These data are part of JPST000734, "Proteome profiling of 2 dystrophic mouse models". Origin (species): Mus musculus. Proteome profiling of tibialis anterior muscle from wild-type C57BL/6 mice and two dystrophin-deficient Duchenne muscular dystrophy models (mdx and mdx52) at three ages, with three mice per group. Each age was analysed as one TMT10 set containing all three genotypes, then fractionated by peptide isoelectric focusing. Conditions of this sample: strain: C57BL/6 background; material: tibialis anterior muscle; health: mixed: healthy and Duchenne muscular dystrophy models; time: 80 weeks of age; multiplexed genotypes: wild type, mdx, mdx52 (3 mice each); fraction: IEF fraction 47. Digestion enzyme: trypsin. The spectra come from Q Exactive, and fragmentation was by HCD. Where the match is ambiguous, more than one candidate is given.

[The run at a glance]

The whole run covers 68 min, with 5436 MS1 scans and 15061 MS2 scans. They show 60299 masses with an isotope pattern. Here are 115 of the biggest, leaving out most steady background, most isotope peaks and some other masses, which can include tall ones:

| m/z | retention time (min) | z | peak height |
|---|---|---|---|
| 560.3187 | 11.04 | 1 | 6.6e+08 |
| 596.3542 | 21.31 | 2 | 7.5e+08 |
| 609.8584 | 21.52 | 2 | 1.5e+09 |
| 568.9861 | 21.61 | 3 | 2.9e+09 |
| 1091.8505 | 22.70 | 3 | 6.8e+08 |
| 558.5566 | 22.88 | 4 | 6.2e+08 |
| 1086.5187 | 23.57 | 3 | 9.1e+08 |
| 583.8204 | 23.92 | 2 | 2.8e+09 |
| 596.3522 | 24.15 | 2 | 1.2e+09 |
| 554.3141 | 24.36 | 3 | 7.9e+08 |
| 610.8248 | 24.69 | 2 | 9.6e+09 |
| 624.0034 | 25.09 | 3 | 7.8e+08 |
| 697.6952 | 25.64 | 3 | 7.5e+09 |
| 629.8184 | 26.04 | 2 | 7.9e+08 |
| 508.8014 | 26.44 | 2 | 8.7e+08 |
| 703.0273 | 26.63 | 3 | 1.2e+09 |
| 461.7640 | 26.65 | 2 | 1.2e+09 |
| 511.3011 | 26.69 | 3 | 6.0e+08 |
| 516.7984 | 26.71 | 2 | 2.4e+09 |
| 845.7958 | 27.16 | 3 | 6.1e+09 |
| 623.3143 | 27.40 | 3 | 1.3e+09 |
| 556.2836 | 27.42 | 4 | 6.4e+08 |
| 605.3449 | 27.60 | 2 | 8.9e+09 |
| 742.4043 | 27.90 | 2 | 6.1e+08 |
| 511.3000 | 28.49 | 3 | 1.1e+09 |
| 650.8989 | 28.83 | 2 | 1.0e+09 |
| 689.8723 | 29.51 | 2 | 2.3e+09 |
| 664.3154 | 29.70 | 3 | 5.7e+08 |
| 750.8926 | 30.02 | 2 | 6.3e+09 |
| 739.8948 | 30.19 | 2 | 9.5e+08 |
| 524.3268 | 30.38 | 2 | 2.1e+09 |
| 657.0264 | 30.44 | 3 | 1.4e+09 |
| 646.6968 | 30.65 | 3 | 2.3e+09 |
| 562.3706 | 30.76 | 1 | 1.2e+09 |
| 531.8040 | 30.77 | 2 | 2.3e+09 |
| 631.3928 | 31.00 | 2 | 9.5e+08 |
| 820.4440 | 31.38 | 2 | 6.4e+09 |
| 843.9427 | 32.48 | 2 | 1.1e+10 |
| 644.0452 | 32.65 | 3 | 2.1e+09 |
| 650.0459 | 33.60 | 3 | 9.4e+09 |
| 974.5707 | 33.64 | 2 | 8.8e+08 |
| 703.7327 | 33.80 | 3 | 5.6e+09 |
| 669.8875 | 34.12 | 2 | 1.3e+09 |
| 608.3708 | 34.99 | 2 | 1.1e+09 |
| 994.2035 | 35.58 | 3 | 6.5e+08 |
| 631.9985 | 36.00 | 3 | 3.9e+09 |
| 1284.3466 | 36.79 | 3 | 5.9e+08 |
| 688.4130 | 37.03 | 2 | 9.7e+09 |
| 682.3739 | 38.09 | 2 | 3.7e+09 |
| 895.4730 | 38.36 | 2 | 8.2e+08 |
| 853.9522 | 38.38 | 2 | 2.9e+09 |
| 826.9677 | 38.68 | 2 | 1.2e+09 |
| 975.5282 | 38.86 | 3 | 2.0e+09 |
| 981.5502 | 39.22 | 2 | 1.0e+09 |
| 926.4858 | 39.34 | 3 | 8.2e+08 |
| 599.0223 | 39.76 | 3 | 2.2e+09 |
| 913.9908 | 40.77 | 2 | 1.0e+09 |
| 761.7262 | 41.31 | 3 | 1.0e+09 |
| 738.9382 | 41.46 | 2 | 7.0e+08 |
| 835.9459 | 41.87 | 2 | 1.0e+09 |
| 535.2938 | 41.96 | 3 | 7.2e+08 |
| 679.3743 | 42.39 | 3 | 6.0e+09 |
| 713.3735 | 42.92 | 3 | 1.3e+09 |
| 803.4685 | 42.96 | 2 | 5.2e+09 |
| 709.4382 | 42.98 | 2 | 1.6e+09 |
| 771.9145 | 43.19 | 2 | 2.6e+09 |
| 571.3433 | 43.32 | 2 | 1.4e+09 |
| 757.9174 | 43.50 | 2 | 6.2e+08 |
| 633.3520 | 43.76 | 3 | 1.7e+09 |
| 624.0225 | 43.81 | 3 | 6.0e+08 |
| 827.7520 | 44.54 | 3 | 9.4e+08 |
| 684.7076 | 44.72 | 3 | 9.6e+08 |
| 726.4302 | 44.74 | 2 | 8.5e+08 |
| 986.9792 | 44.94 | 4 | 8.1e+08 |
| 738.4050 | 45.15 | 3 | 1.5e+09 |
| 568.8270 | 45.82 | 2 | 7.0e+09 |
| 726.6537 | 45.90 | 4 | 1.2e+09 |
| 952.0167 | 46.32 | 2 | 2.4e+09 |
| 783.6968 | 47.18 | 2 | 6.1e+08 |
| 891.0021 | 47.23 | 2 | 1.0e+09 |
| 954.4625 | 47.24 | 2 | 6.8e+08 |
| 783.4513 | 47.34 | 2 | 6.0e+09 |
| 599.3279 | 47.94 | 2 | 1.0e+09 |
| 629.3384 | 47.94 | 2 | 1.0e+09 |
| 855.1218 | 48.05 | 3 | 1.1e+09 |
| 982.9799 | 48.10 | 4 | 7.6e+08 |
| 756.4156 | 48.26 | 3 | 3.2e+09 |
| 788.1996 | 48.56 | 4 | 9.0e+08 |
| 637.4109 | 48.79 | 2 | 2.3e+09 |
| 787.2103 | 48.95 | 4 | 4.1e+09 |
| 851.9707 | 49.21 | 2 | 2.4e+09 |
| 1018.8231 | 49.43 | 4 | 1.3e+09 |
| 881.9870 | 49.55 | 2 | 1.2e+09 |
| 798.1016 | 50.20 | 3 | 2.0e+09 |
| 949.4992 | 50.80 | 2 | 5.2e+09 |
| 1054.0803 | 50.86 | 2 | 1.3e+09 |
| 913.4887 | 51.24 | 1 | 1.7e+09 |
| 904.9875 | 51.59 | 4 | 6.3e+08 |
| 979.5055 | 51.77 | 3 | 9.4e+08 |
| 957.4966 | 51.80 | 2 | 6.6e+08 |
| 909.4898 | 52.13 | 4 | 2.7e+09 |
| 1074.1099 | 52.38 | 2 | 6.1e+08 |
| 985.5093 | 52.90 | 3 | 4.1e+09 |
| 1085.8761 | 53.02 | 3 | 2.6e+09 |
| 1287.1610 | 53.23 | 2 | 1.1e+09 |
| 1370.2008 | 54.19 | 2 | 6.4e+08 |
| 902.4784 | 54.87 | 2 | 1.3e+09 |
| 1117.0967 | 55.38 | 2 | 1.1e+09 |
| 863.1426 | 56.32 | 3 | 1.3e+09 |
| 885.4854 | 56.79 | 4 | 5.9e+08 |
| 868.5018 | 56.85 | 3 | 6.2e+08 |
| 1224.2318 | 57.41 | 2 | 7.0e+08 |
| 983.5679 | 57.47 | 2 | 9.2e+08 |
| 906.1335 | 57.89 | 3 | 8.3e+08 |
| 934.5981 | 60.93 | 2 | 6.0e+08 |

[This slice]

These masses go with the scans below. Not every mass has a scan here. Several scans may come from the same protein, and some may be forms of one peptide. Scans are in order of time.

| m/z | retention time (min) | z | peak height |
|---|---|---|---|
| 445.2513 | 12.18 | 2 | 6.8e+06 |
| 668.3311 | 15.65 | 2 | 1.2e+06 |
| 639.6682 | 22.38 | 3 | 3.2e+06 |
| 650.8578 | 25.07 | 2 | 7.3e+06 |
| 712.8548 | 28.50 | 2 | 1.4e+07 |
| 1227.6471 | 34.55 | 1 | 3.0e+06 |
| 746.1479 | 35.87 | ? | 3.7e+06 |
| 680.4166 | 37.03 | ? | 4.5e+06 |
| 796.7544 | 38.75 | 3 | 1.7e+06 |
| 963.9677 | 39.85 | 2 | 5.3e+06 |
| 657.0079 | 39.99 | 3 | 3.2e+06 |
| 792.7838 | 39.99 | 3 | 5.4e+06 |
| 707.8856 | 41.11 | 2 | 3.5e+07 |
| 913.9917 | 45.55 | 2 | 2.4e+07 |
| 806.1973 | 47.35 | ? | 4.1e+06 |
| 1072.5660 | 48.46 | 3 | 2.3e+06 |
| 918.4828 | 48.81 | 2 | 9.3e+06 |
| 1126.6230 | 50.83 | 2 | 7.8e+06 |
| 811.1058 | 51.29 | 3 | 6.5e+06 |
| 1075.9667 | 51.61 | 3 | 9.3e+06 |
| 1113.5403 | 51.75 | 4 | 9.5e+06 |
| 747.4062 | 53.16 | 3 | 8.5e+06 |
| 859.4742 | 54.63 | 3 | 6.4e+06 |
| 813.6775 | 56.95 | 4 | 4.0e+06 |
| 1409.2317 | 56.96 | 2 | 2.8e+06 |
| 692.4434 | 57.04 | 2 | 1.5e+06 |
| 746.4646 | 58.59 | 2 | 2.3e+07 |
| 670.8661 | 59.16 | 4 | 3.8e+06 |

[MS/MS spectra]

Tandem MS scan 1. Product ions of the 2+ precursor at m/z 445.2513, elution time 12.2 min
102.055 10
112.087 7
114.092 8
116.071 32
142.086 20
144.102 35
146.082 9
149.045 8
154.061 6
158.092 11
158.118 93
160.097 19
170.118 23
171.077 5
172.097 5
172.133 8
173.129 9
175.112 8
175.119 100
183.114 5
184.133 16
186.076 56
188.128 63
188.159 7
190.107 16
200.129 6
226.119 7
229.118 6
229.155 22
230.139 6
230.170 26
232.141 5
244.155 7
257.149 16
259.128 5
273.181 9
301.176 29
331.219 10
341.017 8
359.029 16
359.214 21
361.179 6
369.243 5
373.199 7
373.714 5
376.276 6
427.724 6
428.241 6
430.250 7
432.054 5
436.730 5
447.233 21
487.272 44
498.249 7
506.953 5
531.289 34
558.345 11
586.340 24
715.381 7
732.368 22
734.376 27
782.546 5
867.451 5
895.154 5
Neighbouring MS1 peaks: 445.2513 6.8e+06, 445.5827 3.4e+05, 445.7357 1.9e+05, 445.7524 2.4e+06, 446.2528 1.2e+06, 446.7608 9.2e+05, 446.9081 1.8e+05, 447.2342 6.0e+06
Peaks accounted for: none made
Call: no reliable match

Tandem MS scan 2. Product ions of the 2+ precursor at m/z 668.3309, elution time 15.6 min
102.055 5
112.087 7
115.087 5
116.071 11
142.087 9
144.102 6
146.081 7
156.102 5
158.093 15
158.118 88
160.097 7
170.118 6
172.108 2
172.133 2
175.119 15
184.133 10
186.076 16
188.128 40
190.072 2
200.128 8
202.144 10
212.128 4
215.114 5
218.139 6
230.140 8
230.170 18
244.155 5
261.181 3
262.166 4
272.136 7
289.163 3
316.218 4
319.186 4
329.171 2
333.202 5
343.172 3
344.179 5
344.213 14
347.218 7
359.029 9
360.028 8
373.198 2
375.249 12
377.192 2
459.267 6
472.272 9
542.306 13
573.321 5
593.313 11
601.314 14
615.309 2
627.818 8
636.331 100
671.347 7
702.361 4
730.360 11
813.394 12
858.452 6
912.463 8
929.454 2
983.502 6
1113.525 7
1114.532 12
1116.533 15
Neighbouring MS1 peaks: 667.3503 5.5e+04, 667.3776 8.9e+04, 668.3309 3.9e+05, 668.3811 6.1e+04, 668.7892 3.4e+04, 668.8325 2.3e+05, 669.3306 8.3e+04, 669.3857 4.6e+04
Peaks accounted for:
m/z 175.119: y1
m/z 289.163: y3
m/z 459.267: y5
m/z 230.140: y5 2+
m/z 344.213: b1
m/z 472.272: b2
m/z 601.314: b3
m/z 730.360: b4
m/z 158.093: y1-NH3
m/z 215.114: y2-NH3
m/z 272.136: y3-NH3
m/z 343.172: y4-NH3
m/z 542.306: y6-CH4SO
m/z 671.347: y7-CH4SO
m/z 813.394: b5-CH4SO
m/z 912.463: b6-CH4SO
m/z 983.502: b7-CH4SO
m/z 316.218: a1
m/z 573.321: a3
m/z 702.361: a4
m/z 636.331: parent-CH4SO 2+
m/z 102.055: immonium E
m/z 112.087: immonium R-NH3
m/z 230.170: cleaved tag
Call: (tmt)-NQEEM(ox)VAGGR
Assignment confidence: almost certain, 99%

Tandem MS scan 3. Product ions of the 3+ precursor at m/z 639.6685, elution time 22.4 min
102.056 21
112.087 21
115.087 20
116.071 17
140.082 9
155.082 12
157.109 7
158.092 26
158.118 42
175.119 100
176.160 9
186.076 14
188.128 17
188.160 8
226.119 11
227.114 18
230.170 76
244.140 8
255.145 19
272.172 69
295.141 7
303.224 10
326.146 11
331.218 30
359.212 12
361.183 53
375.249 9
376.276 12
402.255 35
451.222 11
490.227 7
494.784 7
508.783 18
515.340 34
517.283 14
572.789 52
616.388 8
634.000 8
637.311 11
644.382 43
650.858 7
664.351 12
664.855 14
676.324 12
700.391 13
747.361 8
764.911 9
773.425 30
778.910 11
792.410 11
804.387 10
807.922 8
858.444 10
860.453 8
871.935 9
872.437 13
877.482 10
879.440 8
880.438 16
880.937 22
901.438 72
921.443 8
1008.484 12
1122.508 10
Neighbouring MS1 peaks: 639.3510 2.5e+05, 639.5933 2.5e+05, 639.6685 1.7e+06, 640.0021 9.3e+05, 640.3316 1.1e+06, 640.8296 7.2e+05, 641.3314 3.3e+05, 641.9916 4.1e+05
Peaks accounted for:
m/z 175.119: y1
m/z 361.183: y3
m/z 490.227: y4
m/z 676.324: y6
m/z 747.361: y7
m/z 804.387: y8
m/z 901.438: y9
m/z 451.222: y9 2+
m/z 572.789: y11 2+
m/z 637.311: y12 2+
m/z 331.218: b1
m/z 402.255: b2
m/z 515.340: b3
m/z 644.382: b4
m/z 773.425: b5
m/z 860.453: b6
m/z 508.783: b7 2+
m/z 664.855: b11 2+
m/z 778.910: b13 2+
m/z 871.935: b15 2+
m/z 157.109: y1-H2O
m/z 158.092: y1-NH3
m/z 303.224: a1
m/z 616.388: a4
m/z 155.082: internal PG
m/z 226.119: internal PGA
m/z 244.140: internal SR
m/z 102.056: immonium E
m/z 112.087: immonium R-NH3
m/z 230.170: cleaved tag
m/z 872.437: b15 2+ isotope
Call: (tmt)-TALEESRPGASVEGER
Assignment confidence: almost certain, 99%

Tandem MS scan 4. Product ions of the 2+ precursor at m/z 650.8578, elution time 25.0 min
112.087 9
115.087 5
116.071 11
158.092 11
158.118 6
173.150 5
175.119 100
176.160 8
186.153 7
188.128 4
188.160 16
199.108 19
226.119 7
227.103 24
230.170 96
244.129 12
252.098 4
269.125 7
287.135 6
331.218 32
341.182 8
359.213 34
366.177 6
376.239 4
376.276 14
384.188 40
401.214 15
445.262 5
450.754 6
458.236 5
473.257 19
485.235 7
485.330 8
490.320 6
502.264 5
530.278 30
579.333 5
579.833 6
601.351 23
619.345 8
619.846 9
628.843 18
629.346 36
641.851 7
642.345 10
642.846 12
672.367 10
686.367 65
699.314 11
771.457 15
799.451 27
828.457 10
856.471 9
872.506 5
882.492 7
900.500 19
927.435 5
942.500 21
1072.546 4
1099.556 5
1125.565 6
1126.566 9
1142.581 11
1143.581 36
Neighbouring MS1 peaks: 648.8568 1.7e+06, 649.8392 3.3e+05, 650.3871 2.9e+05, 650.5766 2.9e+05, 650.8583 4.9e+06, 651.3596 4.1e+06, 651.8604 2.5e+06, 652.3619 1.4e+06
Peaks accounted for:
m/z 175.119: y1
m/z 401.214: y3
m/z 502.264: y4
m/z 672.367: y6
m/z 828.457: y8
m/z 942.500: y9
m/z 359.213: b1
m/z 473.257: b2
m/z 530.278: b3
m/z 629.346: b4
m/z 686.367: b5
m/z 799.451: b6
m/z 900.500: b7
m/z 158.092: y1-NH3
m/z 287.135: y2-NH3
m/z 384.188: y3-NH3
m/z 485.235: y4-NH3
m/z 882.492: b7-H2O
m/z 331.218: a1
m/z 445.262: a2
m/z 601.351: a4
m/z 771.457: a6
m/z 872.506: a7
m/z 641.851: parent-H2O 2+
m/z 642.345: parent-NH3 2+
m/z 199.108: internal TP
m/z 227.103: internal PE
m/z 112.087: immonium R-NH3
m/z 230.170: cleaved tag
m/z 642.846: parent-NH3 2+ isotope
Call: (tmt)-ENGVGITPER
Assignment confidence: almost certain, 99%

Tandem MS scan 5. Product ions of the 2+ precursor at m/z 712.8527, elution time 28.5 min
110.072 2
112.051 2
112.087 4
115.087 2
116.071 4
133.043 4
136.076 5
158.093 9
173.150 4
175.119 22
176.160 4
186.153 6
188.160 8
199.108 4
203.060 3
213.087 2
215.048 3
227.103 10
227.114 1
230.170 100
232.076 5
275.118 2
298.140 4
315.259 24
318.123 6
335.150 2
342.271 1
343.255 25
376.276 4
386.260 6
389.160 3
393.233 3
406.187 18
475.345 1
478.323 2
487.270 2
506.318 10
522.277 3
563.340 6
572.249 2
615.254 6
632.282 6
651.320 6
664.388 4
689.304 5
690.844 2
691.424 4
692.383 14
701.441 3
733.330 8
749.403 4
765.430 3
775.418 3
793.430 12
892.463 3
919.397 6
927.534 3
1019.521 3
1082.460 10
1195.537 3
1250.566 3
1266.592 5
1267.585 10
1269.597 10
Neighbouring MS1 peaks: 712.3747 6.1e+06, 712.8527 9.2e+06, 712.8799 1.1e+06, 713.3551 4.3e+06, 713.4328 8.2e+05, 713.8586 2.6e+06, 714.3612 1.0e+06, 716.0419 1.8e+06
Peaks accounted for:
m/z 175.119: y1
m/z 335.150: y2
m/z 406.187: y3
m/z 632.282: y5
m/z 733.330: y6
m/z 919.397: y8
m/z 1082.460: y9
m/z 343.255: b1
m/z 506.318: b2
m/z 563.340: b3
m/z 692.383: b4
m/z 793.430: b5
m/z 1019.521: b7
m/z 158.093: y1-NH3
m/z 318.123: y2-NH3
m/z 389.160: y3-NH3
m/z 615.254: y5-NH3
m/z 775.418: b5-H2O
m/z 315.259: a1
m/z 478.323: a2
m/z 664.388: a4
m/z 765.430: a5
m/z 199.108: internal TP
m/z 227.103: internal PE
m/z 232.076: internal AC(cam)
m/z 298.140: internal PEA
m/z 112.087: immonium R-NH3
m/z 133.043: immonium C(cam)
m/z 136.076: immonium Y
m/z 230.170: cleaved tag
Call: (tmt)-IYGETPEAC(cam)R
Assignment confidence: highly likely, 90%

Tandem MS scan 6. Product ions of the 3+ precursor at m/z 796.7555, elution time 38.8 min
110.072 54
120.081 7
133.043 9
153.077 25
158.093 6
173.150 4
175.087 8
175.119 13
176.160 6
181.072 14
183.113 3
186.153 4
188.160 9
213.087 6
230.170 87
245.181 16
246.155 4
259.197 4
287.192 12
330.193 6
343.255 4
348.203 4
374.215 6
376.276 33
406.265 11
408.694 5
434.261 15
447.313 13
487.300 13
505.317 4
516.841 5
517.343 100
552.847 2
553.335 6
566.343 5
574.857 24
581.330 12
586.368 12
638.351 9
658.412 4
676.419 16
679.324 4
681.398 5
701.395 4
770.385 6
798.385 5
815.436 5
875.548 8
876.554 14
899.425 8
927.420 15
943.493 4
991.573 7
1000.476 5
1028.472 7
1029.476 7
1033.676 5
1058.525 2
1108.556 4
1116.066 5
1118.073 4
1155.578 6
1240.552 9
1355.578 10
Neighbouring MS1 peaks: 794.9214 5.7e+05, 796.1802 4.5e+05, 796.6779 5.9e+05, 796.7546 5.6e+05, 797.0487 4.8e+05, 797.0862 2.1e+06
Peaks accounted for:
m/z 376.276: y1
m/z 447.313: y2
m/z 676.419: y4
m/z 1033.676: y5
m/z 517.343: y5 2+
m/z 574.857: y6 2+
m/z 287.192: b1
m/z 434.261: b2
m/z 581.330: b3
m/z 638.351: b4
m/z 798.385: b5
m/z 927.420: b6
m/z 1028.472: b7
m/z 1240.552: b9
m/z 1355.578: b10
m/z 658.412: y4-H2O
m/z 566.343: y6-NH3 2+
m/z 259.197: a1
m/z 406.265: a2
m/z 553.335: a3
m/z 770.385: a5
m/z 899.425: a6
m/z 1000.476: a7
m/z 213.087: internal PD
m/z 120.081: immonium F
m/z 133.043: immonium C(cam)
m/z 230.170: cleaved tag
m/z 1029.476: b7 isotope
Call: (tmt)-GFFGC(cam)ETPDDK(tmt)TQAK(tmt)
Assignment confidence: almost certain, 99%

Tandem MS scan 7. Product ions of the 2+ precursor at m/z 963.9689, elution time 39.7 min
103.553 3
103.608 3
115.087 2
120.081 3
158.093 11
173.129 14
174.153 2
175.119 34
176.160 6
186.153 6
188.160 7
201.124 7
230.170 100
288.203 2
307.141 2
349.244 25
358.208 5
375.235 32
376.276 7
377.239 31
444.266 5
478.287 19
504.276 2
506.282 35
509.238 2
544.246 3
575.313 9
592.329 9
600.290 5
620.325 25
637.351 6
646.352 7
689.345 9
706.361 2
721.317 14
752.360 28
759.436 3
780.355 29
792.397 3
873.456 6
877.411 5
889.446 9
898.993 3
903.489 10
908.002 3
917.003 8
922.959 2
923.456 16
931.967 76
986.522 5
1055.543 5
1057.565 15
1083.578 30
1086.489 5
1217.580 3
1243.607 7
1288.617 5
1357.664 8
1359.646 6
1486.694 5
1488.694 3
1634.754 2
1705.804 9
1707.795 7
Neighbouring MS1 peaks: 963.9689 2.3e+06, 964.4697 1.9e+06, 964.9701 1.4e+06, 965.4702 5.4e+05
Peaks accounted for:
m/z 175.119: y1
m/z 288.203: y2
m/z 375.235: y3
m/z 504.276: y4
m/z 575.313: y5
m/z 646.352: y6
m/z 759.436: y7
m/z 903.489: y9
m/z 377.239: b1
m/z 506.282: b2
m/z 620.325: b3
m/z 780.355: b4
m/z 877.411: b5
m/z 158.093: y1-NH3
m/z 358.208: y3-NH3
m/z 986.522: y10-CH4SO
m/z 1083.578: y11-CH4SO
m/z 1243.607: y12-CH4SO
m/z 1486.694: y14-CH4SO
m/z 1217.580: b9-CH4SO
m/z 1288.617: b10-CH4SO
m/z 1488.694: b12-CH4SO
m/z 349.244: a1
m/z 478.287: a2
m/z 592.329: a3
m/z 752.360: a4
m/z 931.967: parent-CH4SO 2+
m/z 120.081: immonium F
m/z 230.170: cleaved tag
Call: (tmt)-FENC(cam)PM(ox)GSLAAESIR
Assignment confidence: almost certain, 98%

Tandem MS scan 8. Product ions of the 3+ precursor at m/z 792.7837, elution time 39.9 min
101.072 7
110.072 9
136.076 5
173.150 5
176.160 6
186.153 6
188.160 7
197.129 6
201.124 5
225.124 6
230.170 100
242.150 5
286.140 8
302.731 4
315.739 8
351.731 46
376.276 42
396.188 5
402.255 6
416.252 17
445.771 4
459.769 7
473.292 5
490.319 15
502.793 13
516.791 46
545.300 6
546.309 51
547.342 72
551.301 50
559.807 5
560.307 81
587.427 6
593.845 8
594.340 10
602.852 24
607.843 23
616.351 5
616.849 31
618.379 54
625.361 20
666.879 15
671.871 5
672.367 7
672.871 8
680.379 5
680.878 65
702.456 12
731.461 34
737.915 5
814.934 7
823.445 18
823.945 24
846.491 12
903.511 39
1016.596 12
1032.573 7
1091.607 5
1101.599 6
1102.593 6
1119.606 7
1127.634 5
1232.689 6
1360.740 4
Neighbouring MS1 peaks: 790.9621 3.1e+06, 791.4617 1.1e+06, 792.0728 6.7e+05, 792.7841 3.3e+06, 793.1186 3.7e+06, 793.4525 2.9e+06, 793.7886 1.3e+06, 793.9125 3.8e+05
Peaks accounted for:
m/z 376.276: y1
m/z 490.319: y2
m/z 547.342: y3
m/z 618.379: y4
m/z 731.461: y5
m/z 846.491: y6
m/z 903.511: y7
m/z 1016.596: y8
m/z 587.427: b1
m/z 702.456: b2
m/z 351.731: b2 2+
m/z 416.252: b3 2+
m/z 459.769: b4 2+
m/z 1032.573: b5
m/z 516.791: b5 2+
m/z 1119.606: b6
m/z 560.307: b6 2+
m/z 1232.689: b7
m/z 616.849: b7 2+
m/z 1360.740: b8
m/z 680.878: b8 2+
m/z 823.445: b11 2+
m/z 473.292: y2-NH3
m/z 1127.634: y9-NH3
m/z 1101.599: b6-H2O
m/z 551.301: b6-H2O 2+
m/z 607.843: b7-H2O 2+
m/z 671.871: b8-H2O 2+
m/z 672.367: b8-NH3 2+
m/z 814.934: b11-NH3 2+
m/z 1091.607: a6
m/z 201.124: internal SI
m/z 242.150: internal IQ
m/z 286.140: internal LGD
m/z 101.072: immonium Q
m/z 230.170: cleaved tag
m/z 672.871: b8-NH3 2+ isotope
m/z 823.945: b11 2+ isotope
m/z 1102.593: b6-H2O isotope
Call: (tmt)-K(tmt)DESNSIQLGDLAGNK(tmt)
Assignment confidence: almost certain, 99%

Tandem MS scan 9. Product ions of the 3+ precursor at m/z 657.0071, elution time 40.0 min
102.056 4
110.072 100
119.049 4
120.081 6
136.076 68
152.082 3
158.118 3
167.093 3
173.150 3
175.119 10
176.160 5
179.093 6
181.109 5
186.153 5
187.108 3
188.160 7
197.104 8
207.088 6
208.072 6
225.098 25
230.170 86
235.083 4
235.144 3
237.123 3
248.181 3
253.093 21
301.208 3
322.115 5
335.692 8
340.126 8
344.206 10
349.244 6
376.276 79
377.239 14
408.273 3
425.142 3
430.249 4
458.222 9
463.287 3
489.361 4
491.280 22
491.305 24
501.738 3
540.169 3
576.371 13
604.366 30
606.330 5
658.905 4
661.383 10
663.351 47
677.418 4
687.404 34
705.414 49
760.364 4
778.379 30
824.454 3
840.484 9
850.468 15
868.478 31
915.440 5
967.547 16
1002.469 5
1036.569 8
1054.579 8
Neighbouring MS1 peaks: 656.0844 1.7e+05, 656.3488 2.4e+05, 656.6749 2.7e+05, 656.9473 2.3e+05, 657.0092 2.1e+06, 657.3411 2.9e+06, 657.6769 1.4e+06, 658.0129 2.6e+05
Peaks accounted for:
m/z 376.276: y1
m/z 491.305: y2
m/z 606.330: y3
m/z 663.351: y4
m/z 778.379: y5
m/z 915.440: y6
m/z 458.222: y6 2+
m/z 1002.469: y7
m/z 501.738: y7 2+
m/z 377.239: b1
m/z 491.280: b2
m/z 604.366: b3
m/z 705.414: b4
m/z 868.478: b5
m/z 967.547: b6
m/z 1054.579: b7
m/z 760.364: y5-H2O
m/z 687.404: b4-H2O
m/z 850.468: b5-H2O
m/z 1036.569: b7-H2O
m/z 349.244: a1
m/z 463.287: a2
m/z 576.371: a3
m/z 677.418: a4
m/z 840.484: a5
m/z 187.108: internal VS
m/z 197.104: internal SH-CO
m/z 207.088: internal SH-H2O
m/z 225.098: internal SH
m/z 253.093: internal HD
m/z 322.115: internal SHD-H2O
m/z 340.126: internal SHD
m/z 425.142: internal HDGD
m/z 110.072: immonium H
m/z 120.081: immonium F
m/z 136.076: immonium Y
m/z 230.170: cleaved tag
Call: (tmt)-FNLTYVSHDGDDK(tmt)
Assignment confidence: almost certain, 99%

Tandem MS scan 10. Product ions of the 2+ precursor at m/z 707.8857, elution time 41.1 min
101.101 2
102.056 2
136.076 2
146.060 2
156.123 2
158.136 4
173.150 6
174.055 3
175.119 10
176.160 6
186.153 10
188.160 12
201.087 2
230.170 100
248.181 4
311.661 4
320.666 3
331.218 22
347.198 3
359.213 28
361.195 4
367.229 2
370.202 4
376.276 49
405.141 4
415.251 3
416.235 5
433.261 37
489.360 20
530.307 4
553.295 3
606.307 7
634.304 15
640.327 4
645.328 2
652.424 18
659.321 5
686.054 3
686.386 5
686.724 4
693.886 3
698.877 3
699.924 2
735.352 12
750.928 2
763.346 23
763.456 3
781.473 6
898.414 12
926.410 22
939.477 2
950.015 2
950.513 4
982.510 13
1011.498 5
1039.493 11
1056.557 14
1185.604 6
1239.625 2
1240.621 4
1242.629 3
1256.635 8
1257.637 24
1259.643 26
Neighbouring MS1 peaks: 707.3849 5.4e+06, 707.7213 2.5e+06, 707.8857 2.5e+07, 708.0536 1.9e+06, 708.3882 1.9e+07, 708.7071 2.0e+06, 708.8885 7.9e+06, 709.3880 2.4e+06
Peaks accounted for:
m/z 376.276: y1
m/z 489.360: y2
m/z 652.424: y3
m/z 781.473: y4
m/z 1056.557: y6
m/z 359.213: b1
m/z 416.235: b2
m/z 634.304: b3
m/z 763.346: b4
m/z 926.410: b5
m/z 1039.493: b6
m/z 763.456: y4-H2O
m/z 982.510: y5-NH3
m/z 331.218: a1
m/z 606.307: a3
m/z 735.352: a4
m/z 898.414: a5
m/z 1011.498: a6
m/z 698.877: parent-H2O 2+
m/z 405.141: internal GW(diox)E
m/z 102.056: immonium E
m/z 136.076: immonium Y
m/z 230.170: cleaved tag
Call: (tmt)-EGW(diox)EYLK(tmt)
Assignment confidence: highly likely, 90%

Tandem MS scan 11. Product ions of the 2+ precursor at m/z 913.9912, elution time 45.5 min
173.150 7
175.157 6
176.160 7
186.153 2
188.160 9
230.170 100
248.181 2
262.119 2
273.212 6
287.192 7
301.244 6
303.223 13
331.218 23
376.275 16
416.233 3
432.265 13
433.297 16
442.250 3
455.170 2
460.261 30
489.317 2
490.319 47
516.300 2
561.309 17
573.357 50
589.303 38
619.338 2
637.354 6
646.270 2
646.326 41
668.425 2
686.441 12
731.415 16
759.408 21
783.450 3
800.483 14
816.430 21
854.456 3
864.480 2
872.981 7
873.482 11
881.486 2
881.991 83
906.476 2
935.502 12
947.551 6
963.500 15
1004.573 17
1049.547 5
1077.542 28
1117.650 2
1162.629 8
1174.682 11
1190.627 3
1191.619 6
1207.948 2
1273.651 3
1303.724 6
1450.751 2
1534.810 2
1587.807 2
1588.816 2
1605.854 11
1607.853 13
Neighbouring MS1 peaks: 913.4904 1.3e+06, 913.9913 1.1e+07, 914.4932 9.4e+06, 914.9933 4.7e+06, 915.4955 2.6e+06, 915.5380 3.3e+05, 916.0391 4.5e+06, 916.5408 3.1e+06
Peaks accounted for:
m/z 376.275: y1
m/z 433.297: y2
m/z 490.319: y3
m/z 637.354: y4
m/z 864.480: y6
m/z 331.218: b1
m/z 460.261: b2
m/z 589.303: b3
m/z 646.326: b4
m/z 759.408: b5
m/z 816.430: b6
m/z 963.500: b7
m/z 1077.542: b8
m/z 1190.627: b9
m/z 573.357: y4-CH4SO
m/z 686.441: y5-CH4SO
m/z 800.483: y6-CH4SO
m/z 947.551: y7-CH4SO
m/z 1004.573: y8-CH4SO
m/z 1117.650: y9-CH4SO
m/z 1174.682: y10-CH4SO
m/z 1303.724: y11-CH4SO
m/z 442.250: b2-H2O
m/z 303.223: a1
m/z 432.265: a2
m/z 561.309: a3
m/z 731.415: a5
m/z 935.502: a7
m/z 1049.547: a8
m/z 1162.629: a9
m/z 881.991: parent-CH4SO 2+
m/z 262.119: internal FN
m/z 230.170: cleaved tag
Call: (tmt)-TEEGLGFNIM(ox)GGK(tmt)
Assignment confidence: almost certain, 99%

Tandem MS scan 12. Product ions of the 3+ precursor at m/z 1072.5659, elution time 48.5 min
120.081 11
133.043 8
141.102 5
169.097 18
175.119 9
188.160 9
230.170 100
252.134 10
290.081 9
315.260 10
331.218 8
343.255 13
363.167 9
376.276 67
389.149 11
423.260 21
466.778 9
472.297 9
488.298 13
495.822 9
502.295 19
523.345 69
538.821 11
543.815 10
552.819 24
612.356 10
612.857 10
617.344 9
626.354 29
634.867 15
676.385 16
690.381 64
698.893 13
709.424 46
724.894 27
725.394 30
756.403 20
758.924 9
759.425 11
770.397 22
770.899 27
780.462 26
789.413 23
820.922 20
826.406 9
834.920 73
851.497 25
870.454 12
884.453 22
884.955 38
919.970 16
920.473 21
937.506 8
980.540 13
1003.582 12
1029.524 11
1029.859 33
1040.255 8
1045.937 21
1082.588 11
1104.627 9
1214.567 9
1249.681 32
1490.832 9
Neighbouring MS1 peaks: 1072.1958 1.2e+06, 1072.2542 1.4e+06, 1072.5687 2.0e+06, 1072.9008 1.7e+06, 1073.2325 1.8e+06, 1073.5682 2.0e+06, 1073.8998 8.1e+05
Peaks accounted for:
m/z 376.276: y1
m/z 523.345: y2
m/z 709.424: y3
m/z 780.462: y4
m/z 851.497: y5
m/z 980.540: y6
m/z 1249.681: y9
m/z 724.894: y11 2+
m/z 423.260: b3 2+
m/z 466.778: b4 2+
m/z 1003.582: b5
m/z 502.295: b5 2+
m/z 1104.627: b6
m/z 552.819: b6 2+
m/z 626.354: b7 2+
m/z 690.381: b8 2+
m/z 770.397: b9 2+
m/z 834.920: b10 2+
m/z 884.453: b11 2+
m/z 919.970: b12 2+
m/z 543.815: b6-H2O 2+
m/z 617.344: b7-H2O 2+
m/z 826.406: b10-NH3 2+
m/z 331.218: a1
m/z 141.102: internal PA-CO
m/z 169.097: internal PA
m/z 290.081: internal C(cam)E
m/z 389.149: internal C(cam)EV
m/z 120.081: immonium F
m/z 133.043: immonium C(cam)
m/z 230.170: cleaved tag
m/z 725.394: y11 2+ isotope
m/z 770.899: b9 2+ isotope
m/z 884.955: b11 2+ isotope
m/z 920.473: b12 2+ isotope
Call: (tmt)-EK(tmt)ESATFQC(cam)EVAQPATEAAWFK(tmt)
Assignment confidence: almost certain, 99%

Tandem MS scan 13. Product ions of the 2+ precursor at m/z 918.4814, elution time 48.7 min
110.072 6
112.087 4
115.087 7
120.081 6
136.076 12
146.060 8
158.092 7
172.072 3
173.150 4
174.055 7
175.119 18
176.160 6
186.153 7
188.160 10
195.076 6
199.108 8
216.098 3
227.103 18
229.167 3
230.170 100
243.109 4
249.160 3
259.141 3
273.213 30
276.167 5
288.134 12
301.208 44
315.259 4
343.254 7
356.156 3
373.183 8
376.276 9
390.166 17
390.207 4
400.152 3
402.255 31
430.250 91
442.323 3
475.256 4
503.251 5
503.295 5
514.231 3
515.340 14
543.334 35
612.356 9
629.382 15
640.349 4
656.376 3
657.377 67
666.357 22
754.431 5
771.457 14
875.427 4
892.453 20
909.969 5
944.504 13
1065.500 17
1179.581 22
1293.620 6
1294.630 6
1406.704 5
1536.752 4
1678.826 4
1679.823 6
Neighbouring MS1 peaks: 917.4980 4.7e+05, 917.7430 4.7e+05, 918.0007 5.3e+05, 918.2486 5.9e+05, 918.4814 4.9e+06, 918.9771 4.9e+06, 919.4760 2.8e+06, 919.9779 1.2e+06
Peaks accounted for:
m/z 175.119: y1
m/z 276.167: y2
m/z 390.207: y3
m/z 503.295: y4
m/z 666.357: y5
m/z 892.453: y7
m/z 1179.581: y9
m/z 1293.620: y10
m/z 1406.704: y11
m/z 301.208: b1
m/z 430.250: b2
m/z 543.334: b3
m/z 657.377: b4
m/z 754.431: b5
m/z 944.504: b6
m/z 158.092: y1-NH3
m/z 259.141: y2-NH3
m/z 373.183: y3-NH3
m/z 875.427: y7-NH3
m/z 1065.500: y8-NH3
m/z 640.349: b4-NH3
m/z 273.213: a1
m/z 402.255: a2
m/z 515.340: a3
m/z 629.382: a4
m/z 909.969: parent-NH3 2+
m/z 199.108: internal PE-CO
m/z 216.098: internal NT
m/z 227.103: internal PE
m/z 288.134: internal PW(kyn)
m/z 390.166: internal PEY
m/z 503.251: internal PEYI
m/z 514.231: internal PW(kyn)PE
m/z 112.087: immonium R-NH3
m/z 136.076: immonium Y
m/z 230.170: cleaved tag
m/z 1294.630: y10 isotope
Call: (tmt)-AELNPW(kyn)PEYINTR
Assignment confidence: highly likely, 90%

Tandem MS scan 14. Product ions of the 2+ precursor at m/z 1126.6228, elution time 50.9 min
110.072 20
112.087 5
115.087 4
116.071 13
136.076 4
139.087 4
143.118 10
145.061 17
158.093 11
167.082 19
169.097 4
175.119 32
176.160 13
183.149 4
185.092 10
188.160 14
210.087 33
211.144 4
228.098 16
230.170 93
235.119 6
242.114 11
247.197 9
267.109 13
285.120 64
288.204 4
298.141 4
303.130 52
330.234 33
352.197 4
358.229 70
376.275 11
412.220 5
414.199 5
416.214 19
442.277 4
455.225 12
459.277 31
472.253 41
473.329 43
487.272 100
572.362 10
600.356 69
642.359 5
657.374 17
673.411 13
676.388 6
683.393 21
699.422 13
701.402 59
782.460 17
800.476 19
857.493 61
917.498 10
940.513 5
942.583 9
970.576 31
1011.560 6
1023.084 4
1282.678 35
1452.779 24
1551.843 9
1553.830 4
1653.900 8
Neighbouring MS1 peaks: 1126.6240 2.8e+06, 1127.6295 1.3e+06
Peaks accounted for:
m/z 175.119: y1
m/z 472.253: y4
m/z 642.359: y6
m/z 940.513: y9
m/z 1011.560: y10
m/z 1282.678: y13
m/z 1452.779: y15
m/z 1551.843: y16
m/z 358.229: b1
m/z 487.272: b2
m/z 600.356: b3
m/z 701.402: b4
m/z 800.476: b5
m/z 857.493: b6
m/z 970.576: b7
m/z 158.093: y1-NH3
m/z 455.225: y4-NH3
m/z 683.393: b4-H2O
m/z 782.460: b5-H2O
m/z 330.234: a1
m/z 459.277: a2
m/z 572.362: a3
m/z 673.411: a4
m/z 942.583: a7
m/z 167.082: internal PS-H2O
m/z 169.097: internal PA
m/z 183.149: internal LP-CO
m/z 185.092: internal PS
m/z 211.144: internal LP
m/z 298.141: internal PAE
m/z 414.199: internal PSSAA
m/z 112.087: immonium R-NH3
m/z 230.170: cleaved tag
Call: (tmt)-QELTVGLPSSAAVQGLPAER
Assignment confidence: almost certain, 99%

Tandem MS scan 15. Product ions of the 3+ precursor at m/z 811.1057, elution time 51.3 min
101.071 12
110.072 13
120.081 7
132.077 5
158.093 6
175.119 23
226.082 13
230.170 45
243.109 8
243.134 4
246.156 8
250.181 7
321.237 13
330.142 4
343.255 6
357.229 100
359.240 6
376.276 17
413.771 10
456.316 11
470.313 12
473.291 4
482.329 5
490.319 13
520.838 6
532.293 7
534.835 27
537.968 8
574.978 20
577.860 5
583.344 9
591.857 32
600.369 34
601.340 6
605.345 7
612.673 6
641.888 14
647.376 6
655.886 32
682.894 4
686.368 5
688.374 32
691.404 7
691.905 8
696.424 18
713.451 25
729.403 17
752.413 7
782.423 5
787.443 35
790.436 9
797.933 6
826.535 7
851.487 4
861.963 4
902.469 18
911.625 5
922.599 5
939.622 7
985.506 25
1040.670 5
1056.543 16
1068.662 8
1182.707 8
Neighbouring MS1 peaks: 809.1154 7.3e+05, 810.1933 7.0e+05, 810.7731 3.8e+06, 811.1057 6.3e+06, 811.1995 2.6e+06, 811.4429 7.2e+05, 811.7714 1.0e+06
Peaks accounted for:
m/z 175.119: y1
m/z 246.156: y2
m/z 359.240: y3
m/z 601.340: y5
m/z 688.374: y6
m/z 787.443: y7
m/z 902.469: y8
m/z 343.255: b1
m/z 250.181: b2 2+
m/z 713.451: b4
m/z 357.229: b4 2+
m/z 826.535: b5
m/z 413.771: b5 2+
m/z 939.622: b6
m/z 470.313: b6 2+
m/z 1068.662: b7
m/z 534.835: b7 2+
m/z 1182.707: b8
m/z 591.857: b8 2+
m/z 655.886: b9 2+
m/z 691.404: b10 2+
m/z 158.093: y1-NH3
m/z 985.506: y9-CH4SO
m/z 1056.543: y10-CH4SO
m/z 482.329: b2-NH3
m/z 696.424: b4-NH3
m/z 922.599: b6-NH3
m/z 583.344: b8-NH3 2+
m/z 647.376: b9-NH3 2+
m/z 682.894: b10-NH3 2+
m/z 911.625: a6
m/z 1040.670: a7
m/z 243.109: internal NQ
m/z 243.134: internal LE
m/z 330.142: internal SNQ
m/z 101.071: immonium Q
m/z 230.170: cleaved tag
m/z 691.905: b10 2+ isotope
Call: (tmt)-IRVDILENQAM(ox)DVSNQLAR at M+1
Assignment confidence: almost certain, 99%

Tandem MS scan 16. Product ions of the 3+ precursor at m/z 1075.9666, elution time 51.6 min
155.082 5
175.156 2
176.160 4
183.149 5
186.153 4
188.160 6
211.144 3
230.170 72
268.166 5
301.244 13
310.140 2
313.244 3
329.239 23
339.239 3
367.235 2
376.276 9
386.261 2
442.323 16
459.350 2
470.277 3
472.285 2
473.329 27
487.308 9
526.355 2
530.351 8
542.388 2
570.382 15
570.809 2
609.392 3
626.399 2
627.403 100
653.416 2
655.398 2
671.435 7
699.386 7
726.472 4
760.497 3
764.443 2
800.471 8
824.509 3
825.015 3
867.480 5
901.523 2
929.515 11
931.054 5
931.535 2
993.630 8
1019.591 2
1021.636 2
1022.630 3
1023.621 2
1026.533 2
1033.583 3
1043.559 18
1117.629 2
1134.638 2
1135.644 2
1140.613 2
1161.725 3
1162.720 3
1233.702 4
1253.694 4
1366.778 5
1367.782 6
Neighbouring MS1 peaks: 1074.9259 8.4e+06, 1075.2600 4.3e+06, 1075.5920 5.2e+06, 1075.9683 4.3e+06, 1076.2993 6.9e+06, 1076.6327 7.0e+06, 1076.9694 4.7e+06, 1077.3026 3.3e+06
Peaks accounted for:
m/z 376.276: y1
m/z 473.329: y2
m/z 530.351: y3
m/z 627.403: y4
m/z 726.472: y5
m/z 993.630: y8
m/z 1161.725: y10
m/z 824.509: y12 2+
m/z 329.239: b1
m/z 442.323: b2
m/z 570.382: b3
m/z 671.435: b4
m/z 800.471: b5
m/z 929.515: b6
m/z 1043.559: b7
m/z 1140.613: b8
m/z 1253.694: b9
m/z 1366.778: b10
m/z 609.392: y4-H2O
m/z 653.416: b4-H2O
m/z 1026.533: b7-NH3
m/z 301.244: a1
m/z 542.388: a3
m/z 901.523: a6
m/z 155.082: internal PG
m/z 183.149: internal PL-CO
m/z 211.144: internal PL
m/z 268.166: internal PGL
m/z 367.235: internal PGLV
m/z 487.308: internal EK(tmt)
m/z 526.355: internal K(tmt)PA
m/z 655.398: internal EK(tmt)PA
m/z 699.386: internal PDEK(tmt)
m/z 867.480: internal PDEK(tmt)PA
m/z 230.170: cleaved tag
m/z 825.015: y12 2+ isotope
m/z 1162.720: y10 isotope
m/z 1367.782: b10 isotope
Call: (tmt)-VLQTEENPLLPDEK(tmt)PAPGLVPGPK(tmt)
Assignment confidence: almost certain, 99%

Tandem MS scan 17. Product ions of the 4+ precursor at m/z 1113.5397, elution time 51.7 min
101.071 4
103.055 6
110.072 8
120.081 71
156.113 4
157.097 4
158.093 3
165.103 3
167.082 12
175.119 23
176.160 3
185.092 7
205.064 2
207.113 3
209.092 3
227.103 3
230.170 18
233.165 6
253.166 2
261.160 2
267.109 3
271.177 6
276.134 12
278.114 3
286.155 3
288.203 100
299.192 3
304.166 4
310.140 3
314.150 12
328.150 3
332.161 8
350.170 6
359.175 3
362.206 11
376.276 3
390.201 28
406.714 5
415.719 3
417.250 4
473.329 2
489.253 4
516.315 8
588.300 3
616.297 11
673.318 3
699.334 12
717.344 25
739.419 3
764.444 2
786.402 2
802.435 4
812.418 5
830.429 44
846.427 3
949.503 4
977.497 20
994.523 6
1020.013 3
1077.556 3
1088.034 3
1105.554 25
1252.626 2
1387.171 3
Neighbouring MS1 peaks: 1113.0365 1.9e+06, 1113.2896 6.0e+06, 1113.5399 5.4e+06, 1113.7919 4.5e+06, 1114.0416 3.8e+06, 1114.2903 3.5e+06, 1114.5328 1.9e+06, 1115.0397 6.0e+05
Peaks accounted for:
m/z 175.119: y1
m/z 288.203: y2
m/z 516.315: y4
m/z 390.201: b1
m/z 616.297: b3
m/z 717.344: b4
m/z 830.429: b5
m/z 977.497: b6
m/z 1105.554: b7
m/z 158.093: y1-NH3
m/z 271.177: y2-NH3
m/z 699.334: b4-H2O
m/z 812.418: b5-H2O
m/z 362.206: a1
m/z 588.300: a3
m/z 802.435: a5
m/z 949.503: a6
m/z 1077.556: a7
m/z 157.097: internal PS-CO
m/z 167.082: internal PS-H2O
m/z 185.092: internal PS
m/z 205.064: internal GM(ox)
m/z 209.092: internal PE-H2O
m/z 227.103: internal PE
m/z 233.165: internal LF-CO
m/z 261.160: internal LF
m/z 267.109: internal HE
m/z 276.134: internal FQ
m/z 278.114: internal YN
m/z 310.140: internal PET-H2O
m/z 314.150: internal PSF-H2O
m/z 328.150: internal PET
m/z 332.161: internal PSF
m/z 101.071: immonium Q
m/z 110.072: immonium H
m/z 120.081: immonium F
m/z 230.170: cleaved tag
Call: (tmt)-C(cam)PETLFQPSFIGM(ox)ESAGIHETTYNSIM(ox)K(tmt)C(cam)DIDIR
Assignment confidence: highly likely, 90%

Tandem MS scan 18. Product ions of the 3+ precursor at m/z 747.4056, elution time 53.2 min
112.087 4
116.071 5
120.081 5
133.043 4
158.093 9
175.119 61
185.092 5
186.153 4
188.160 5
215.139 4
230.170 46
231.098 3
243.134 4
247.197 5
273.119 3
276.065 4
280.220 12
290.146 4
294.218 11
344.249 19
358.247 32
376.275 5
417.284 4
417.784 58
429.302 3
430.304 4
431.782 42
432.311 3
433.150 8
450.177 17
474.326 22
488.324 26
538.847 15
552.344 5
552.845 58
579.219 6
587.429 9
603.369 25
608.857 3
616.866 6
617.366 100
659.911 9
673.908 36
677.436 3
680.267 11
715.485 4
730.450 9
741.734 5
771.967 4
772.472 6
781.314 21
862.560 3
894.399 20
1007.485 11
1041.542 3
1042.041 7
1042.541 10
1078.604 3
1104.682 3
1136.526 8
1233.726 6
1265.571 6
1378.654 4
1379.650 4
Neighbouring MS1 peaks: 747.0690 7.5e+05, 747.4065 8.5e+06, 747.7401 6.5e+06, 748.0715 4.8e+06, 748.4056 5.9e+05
Peaks accounted for:
m/z 175.119: y1
m/z 290.146: y2
m/z 450.177: y3
m/z 579.219: y4
m/z 680.267: y5
m/z 781.314: y6
m/z 894.399: y7
m/z 1007.485: y8
m/z 1136.526: y9
m/z 1265.571: y10
m/z 1378.654: y11
m/z 587.429: b1
m/z 294.218: b1 2+
m/z 715.485: b2
m/z 358.247: b2 2+
m/z 862.560: b3
m/z 431.782: b3 2+
m/z 488.324: b4 2+
m/z 1104.682: b5
m/z 552.845: b5 2+
m/z 1233.726: b6
m/z 617.366: b6 2+
m/z 673.908: b7 2+
m/z 730.450: b8 2+
m/z 158.093: y1-NH3
m/z 273.119: y2-NH3
m/z 433.150: y3-NH3
m/z 608.857: b6-NH3 2+
m/z 771.967: b9-H2O 2+
m/z 741.734: parent-NH3 3+
m/z 215.139: internal LT
m/z 231.098: internal TQ(deam)
m/z 243.134: internal LE
m/z 276.065: internal C(cam)D
m/z 112.087: immonium R-NH3
m/z 120.081: immonium F
m/z 133.043: immonium C(cam)
m/z 230.170: cleaved tag
m/z 772.472: b9-H2O 2+ isotope
m/z 1379.650: y11 isotope
Call: (tmt)-K(tmt)QFLEELLTTQ(deam)C(cam)DR
Assignment confidence: almost certain, 99%

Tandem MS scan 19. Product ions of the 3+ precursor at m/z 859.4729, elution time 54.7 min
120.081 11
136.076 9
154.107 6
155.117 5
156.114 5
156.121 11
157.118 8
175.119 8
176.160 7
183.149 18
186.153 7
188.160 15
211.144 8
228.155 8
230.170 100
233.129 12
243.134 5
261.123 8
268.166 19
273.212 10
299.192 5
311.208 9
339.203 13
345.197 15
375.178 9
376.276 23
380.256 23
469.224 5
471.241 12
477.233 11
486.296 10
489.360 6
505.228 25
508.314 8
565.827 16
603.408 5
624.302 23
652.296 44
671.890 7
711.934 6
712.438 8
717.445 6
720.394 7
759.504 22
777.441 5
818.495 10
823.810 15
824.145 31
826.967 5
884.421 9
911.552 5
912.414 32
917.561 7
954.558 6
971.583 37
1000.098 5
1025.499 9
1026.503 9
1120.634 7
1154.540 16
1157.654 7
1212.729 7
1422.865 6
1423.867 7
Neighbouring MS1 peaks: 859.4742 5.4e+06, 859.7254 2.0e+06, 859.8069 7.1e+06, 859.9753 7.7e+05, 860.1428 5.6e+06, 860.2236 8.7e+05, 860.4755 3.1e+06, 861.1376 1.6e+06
Peaks accounted for:
m/z 175.119: y1
m/z 759.504: y4
m/z 380.256: y4 2+
m/z 971.583: y6
m/z 486.296: y6 2+
m/z 1212.729: y9
m/z 1422.865: y11
m/z 711.934: y11 2+
m/z 345.197: b1
m/z 505.228: b2
m/z 652.296: b3
m/z 912.414: b5
m/z 1025.499: b6
m/z 1154.540: b7
m/z 954.558: y6-NH3
m/z 477.233: a2
m/z 624.302: a3
m/z 884.421: a5
m/z 268.166: internal PLG
m/z 339.203: internal PLGA
m/z 120.081: immonium F
m/z 136.076: immonium Y
m/z 230.170: cleaved tag
m/z 712.438: y11 2+ isotope
m/z 1026.503: b6 isotope
m/z 1423.867: y11 isotope
Call: (tmt)-DC(cam)FPYLEPLGAIPDVQK(tmt)R
Assignment confidence: almost certain, 99%

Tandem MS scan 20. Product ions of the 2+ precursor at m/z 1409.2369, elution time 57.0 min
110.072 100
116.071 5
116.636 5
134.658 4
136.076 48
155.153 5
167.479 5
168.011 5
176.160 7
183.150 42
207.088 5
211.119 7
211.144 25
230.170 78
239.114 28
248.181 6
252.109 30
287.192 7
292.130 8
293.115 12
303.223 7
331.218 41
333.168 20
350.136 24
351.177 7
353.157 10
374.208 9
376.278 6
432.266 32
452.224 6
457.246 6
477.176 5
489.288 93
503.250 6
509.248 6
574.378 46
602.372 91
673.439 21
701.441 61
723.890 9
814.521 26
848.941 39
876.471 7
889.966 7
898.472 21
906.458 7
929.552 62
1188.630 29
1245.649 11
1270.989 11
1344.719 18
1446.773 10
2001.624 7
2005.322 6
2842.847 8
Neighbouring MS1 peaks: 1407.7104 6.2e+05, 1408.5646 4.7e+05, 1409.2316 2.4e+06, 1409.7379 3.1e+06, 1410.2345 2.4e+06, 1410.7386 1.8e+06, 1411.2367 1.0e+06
Peaks accounted for:
m/z 116.071: y1
m/z 331.218: b1
m/z 432.266: b2
m/z 489.288: b3
m/z 602.372: b4
m/z 701.441: b5
m/z 814.521: b6
m/z 929.552: b7
m/z 1188.630: b10
m/z 1245.649: b11
m/z 1344.719: b12
m/z 848.941: b15 2+
m/z 898.472: b16 2+
m/z 211.144: y2-H2O
m/z 889.966: b16-NH3 2+
m/z 303.223: a1
m/z 574.378: a4
m/z 211.119: internal TH-CO
m/z 239.114: internal TH
m/z 252.109: internal HN
m/z 292.130: internal GYA
m/z 293.115: internal YE
m/z 350.136: internal YEG
m/z 351.177: internal HNV
m/z 353.157: internal THN
m/z 374.208: internal PIY
m/z 452.224: internal VTHN
m/z 503.250: internal PIYE
m/z 110.072: immonium H
m/z 136.076: immonium Y
m/z 230.170: cleaved tag
Call: (tmt)-TTGIVLDSGDGVTHNVPIYEGYALP
Assignment confidence: almost certain, 99%

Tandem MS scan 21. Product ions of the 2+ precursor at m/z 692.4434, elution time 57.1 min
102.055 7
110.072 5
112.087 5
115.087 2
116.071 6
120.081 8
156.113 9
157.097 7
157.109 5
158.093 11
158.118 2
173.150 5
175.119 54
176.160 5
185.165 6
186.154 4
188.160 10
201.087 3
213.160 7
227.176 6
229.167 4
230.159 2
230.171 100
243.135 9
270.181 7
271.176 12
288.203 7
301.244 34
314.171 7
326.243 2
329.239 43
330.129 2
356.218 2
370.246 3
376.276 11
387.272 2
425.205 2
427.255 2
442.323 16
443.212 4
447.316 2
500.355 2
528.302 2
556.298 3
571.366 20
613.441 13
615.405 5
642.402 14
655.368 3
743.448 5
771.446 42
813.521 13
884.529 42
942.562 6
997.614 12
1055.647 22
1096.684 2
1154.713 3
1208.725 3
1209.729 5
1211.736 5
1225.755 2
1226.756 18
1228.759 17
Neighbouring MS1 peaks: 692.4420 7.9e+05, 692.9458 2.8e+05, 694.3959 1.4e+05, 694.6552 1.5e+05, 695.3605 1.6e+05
Peaks accounted for:
m/z 175.119: y1
m/z 288.203: y2
m/z 387.272: y3
m/z 500.355: y4
m/z 613.441: y5
m/z 813.521: y7
m/z 942.562: y8
m/z 1055.647: y9
m/z 329.239: b1
m/z 442.323: b2
m/z 571.366: b3
m/z 642.402: b4
m/z 771.446: b5
m/z 884.529: b6
m/z 997.614: b7
m/z 1096.684: b8
m/z 157.109: y1-H2O
m/z 158.093: y1-NH3
m/z 271.176: y2-NH3
m/z 370.246: y3-NH3
m/z 301.244: a1
m/z 743.448: a5
m/z 185.165: internal LV-CO
m/z 201.087: internal EA
m/z 213.160: internal LV
m/z 227.176: internal LL
m/z 243.135: internal LE
m/z 314.171: internal LEA
m/z 326.243: internal LLV
m/z 330.129: internal EAE
m/z 356.218: internal ELL
m/z 427.255: internal AELL
m/z 443.212: internal LEAE
m/z 102.055: immonium E
m/z 112.087: immonium R-NH3
m/z 230.171: cleaved tag
Call: (tmt)-VLEAELLVLR
Assignment confidence: almost certain, 99%

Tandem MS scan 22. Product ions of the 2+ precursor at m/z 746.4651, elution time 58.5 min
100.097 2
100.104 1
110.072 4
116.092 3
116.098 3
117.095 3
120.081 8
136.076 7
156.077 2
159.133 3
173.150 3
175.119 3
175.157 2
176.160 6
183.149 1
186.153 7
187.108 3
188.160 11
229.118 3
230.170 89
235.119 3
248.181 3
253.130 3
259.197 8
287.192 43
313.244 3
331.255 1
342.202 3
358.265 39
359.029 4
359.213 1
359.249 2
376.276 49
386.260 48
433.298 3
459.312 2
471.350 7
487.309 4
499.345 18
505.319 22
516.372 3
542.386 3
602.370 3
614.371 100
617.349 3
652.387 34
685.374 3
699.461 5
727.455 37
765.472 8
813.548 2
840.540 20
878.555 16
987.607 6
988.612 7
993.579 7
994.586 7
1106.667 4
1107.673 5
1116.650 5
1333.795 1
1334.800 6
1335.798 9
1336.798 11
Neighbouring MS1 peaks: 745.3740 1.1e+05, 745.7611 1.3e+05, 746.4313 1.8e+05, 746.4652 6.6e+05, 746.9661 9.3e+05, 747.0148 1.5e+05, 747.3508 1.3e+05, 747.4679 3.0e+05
Peaks accounted for:
m/z 376.276: y1
m/z 505.319: y2
m/z 652.387: y3
m/z 765.472: y4
m/z 878.555: y5
m/z 993.579: y6
m/z 1106.667: y7
m/z 287.192: b1
m/z 386.260: b2
m/z 499.345: b3
m/z 614.371: b4
m/z 727.455: b5
m/z 840.540: b6
m/z 987.607: b7
m/z 1116.650: b8
m/z 359.249: y1-NH3
m/z 487.309: y2-H2O
m/z 259.197: a1
m/z 358.265: a2
m/z 471.350: a3
m/z 699.461: a5
m/z 229.118: internal ID
m/z 342.202: internal IDL
m/z 120.081: immonium F
m/z 230.170: cleaved tag
m/z 994.586: y6 isotope
m/z 1107.673: y7 isotope
Call: (tmt)-GVIDLIFEK(tmt)
Assignment confidence: almost certain, 99%

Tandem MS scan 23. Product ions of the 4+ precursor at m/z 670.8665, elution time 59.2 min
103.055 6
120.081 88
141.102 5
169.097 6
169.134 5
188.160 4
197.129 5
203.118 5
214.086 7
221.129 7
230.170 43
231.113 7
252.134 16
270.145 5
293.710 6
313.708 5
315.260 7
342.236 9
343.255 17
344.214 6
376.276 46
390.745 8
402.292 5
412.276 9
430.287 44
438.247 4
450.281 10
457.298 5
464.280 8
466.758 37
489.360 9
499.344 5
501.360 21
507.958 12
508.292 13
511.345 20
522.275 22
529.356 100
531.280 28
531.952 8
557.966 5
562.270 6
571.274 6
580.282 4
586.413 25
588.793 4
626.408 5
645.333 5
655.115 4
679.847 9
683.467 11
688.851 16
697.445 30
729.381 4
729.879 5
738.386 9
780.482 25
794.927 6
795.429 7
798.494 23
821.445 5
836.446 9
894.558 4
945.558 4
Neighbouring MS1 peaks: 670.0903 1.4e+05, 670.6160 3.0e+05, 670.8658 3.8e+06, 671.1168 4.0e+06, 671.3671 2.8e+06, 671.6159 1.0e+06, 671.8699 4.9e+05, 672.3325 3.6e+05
Peaks accounted for:
m/z 376.276: y1
m/z 489.360: y2
m/z 586.413: y3
m/z 293.710: y3 2+
m/z 683.467: y4
m/z 342.236: y4 2+
m/z 894.558: y7
m/z 531.280: y8 2+
m/z 588.793: y9 2+
m/z 645.333: y10 2+
m/z 688.851: y11 2+
m/z 738.386: y12 2+
m/z 794.927: y13 2+
m/z 343.255: b1
m/z 430.287: b2
m/z 529.356: b3
m/z 626.408: b4
m/z 697.445: b5
m/z 798.494: b6
m/z 945.558: b7
m/z 522.275: y8-H2O 2+
m/z 580.282: y9-NH3 2+
m/z 679.847: y11-H2O 2+
m/z 729.381: y12-H2O 2+
m/z 729.879: y12-NH3 2+
m/z 412.276: b2-H2O
m/z 511.345: b3-H2O
m/z 780.482: b6-H2O
m/z 315.260: a1
m/z 402.292: a2
m/z 501.360: a3
m/z 141.102: internal PA-CO
m/z 169.097: internal PA
m/z 169.134: internal VP-CO
m/z 197.129: internal VP
m/z 252.134: internal PGP
m/z 270.145: internal PAT
m/z 120.081: immonium F
m/z 230.170: cleaved tag
m/z 795.429: y13 2+ isotope
Call: (tmt)-LSVPATFM(ox)LVSLDEGPGPPIK(tmt) + a potassium ion in place of a proton (+37.956 Da) (site open)
Assignment confidence: more likely than not, 75%
Close rivals: (tmt)-LSVPATFMLVSLDEGP(ox)GPPIK(tmt) with a potassium ion in place of a proton (+37.956 Da); the site is not settled - less likely, 15%
The site of the modification is ambiguous.

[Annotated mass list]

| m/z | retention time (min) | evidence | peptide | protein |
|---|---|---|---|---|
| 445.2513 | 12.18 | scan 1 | unassigned | - |
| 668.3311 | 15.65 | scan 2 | (tmt)-NQEEM(ox)VAGGR | Obscn |
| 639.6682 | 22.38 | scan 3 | (tmt)-TALEESRPGASVEGER | Tacc2 |
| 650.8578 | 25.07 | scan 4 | (tmt)-ENGVGITPER | Map4 |
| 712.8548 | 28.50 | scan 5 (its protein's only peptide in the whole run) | (tmt)-IYGETPEAC(cam)R | Fxr2 (rests on one peptide) |
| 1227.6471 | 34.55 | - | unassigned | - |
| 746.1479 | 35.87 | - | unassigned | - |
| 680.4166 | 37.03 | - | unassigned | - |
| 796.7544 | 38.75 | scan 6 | (tmt)-GFFGC(cam)ETPDDK(tmt)TQAK(tmt) | Obscn |
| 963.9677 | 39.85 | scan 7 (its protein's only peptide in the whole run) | (tmt)-FENC(cam)PM(ox)GSLAAESIR | Xirp1 (rests on one peptide) |
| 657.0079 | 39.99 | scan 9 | (tmt)-FNLTYVSHDGDDK(tmt) | Tars1 |
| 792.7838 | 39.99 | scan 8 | (tmt)-K(tmt)DESNSIQLGDLAGNK(tmt) | Map4 |
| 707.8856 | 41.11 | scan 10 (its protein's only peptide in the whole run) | (tmt)-EGW(diox)EYLK(tmt) | Micos13 (rests on one peptide) |
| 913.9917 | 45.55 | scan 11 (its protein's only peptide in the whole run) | (tmt)-TEEGLGFNIM(ox)GGK(tmt) | Lin7c (rests on one peptide) |
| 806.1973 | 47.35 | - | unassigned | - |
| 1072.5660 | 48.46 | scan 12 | (tmt)-EK(tmt)ESATFQC(cam)EVAQPATEAAWFK(tmt) | Obscn |
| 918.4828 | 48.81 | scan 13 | (tmt)-AELNPW(kyn)PEYINTR | Tars1 |
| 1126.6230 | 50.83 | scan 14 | (tmt)-QELTVGLPSSAAVQGLPAER | Tacc2 |
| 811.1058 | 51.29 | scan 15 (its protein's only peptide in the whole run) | (tmt)-IRVDILENQAM(ox)DVSNQLAR at M+1 | Gstm4 (rests on one peptide) |
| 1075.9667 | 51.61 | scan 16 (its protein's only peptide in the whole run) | (tmt)-VLQTEENPLLPDEK(tmt)PAPGLVPGPK(tmt) | a variant or close relative of Art3 (rests on one peptide) |
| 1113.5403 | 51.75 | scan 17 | (tmt)-C(cam)PETLFQPSFIGM(ox)ESAGIHETTYNSIM(ox)K(tmt)C(cam)DIDIR | Acta1 (or a close relative) |
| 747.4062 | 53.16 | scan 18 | (tmt)-K(tmt)QFLEELLTTQ(deam)C(cam)DR | Myl11 |
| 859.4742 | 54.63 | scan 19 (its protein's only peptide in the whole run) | (tmt)-DC(cam)FPYLEPLGAIPDVQK(tmt)R | Plcl1 (rests on one peptide) |
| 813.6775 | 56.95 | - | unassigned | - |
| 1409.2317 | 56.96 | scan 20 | (tmt)-TTGIVLDSGDGVTHNVPIYEGYALP | Acta1 (or a close relative) |
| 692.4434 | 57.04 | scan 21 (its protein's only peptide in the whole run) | (tmt)-VLEAELLVLR | Nefl (rests on one peptide) |
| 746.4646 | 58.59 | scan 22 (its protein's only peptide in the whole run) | (tmt)-GVIDLIFEK(tmt) | Eif4g1 (rests on one peptide) |
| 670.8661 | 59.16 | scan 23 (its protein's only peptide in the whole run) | (tmt)-LSVPATFM(ox)LVSLDEGPGPPIK(tmt) plus a potassium ion in place of a proton (+37.956 Da), site not determined (site uncertain) | Usp9x (rests on one peptide) |

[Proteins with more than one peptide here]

- Scans 2, 6 and 12: 3 peptides of Obscurin (Obscn, A2AAJ9). These scans cover residues 344-365, 454-463 and 2488-2502 of its 8886 residues.
- Scans 3 and 14: 2 peptides of Transforming, acidic coiled-coil containing protein 2 (Tacc2, E9Q8T1). These scans cover residues 1446-1461 and 1480-1499 of its 2879 residues.
- Scans 4 and 8: 2 peptides of Microtubule-associated protein (Map4, A0A0G2JFH2). These scans cover residues 620-635 and 854-863 of its 1441 residues.
- Scans 9 and 13: 2 peptides of Threonine--tRNA ligase 1, cytoplasmic (Tars1, Q9D0R2). These scans cover residues 44-56 and 570-582 of its 722 residues.
- Scans 17 and 20: 2 peptides of Actin, alpha skeletal muscle (Acta1, P68134). These scans cover residues 150-174 and 259-292 of its 377 residues. Each could also come from a close relative.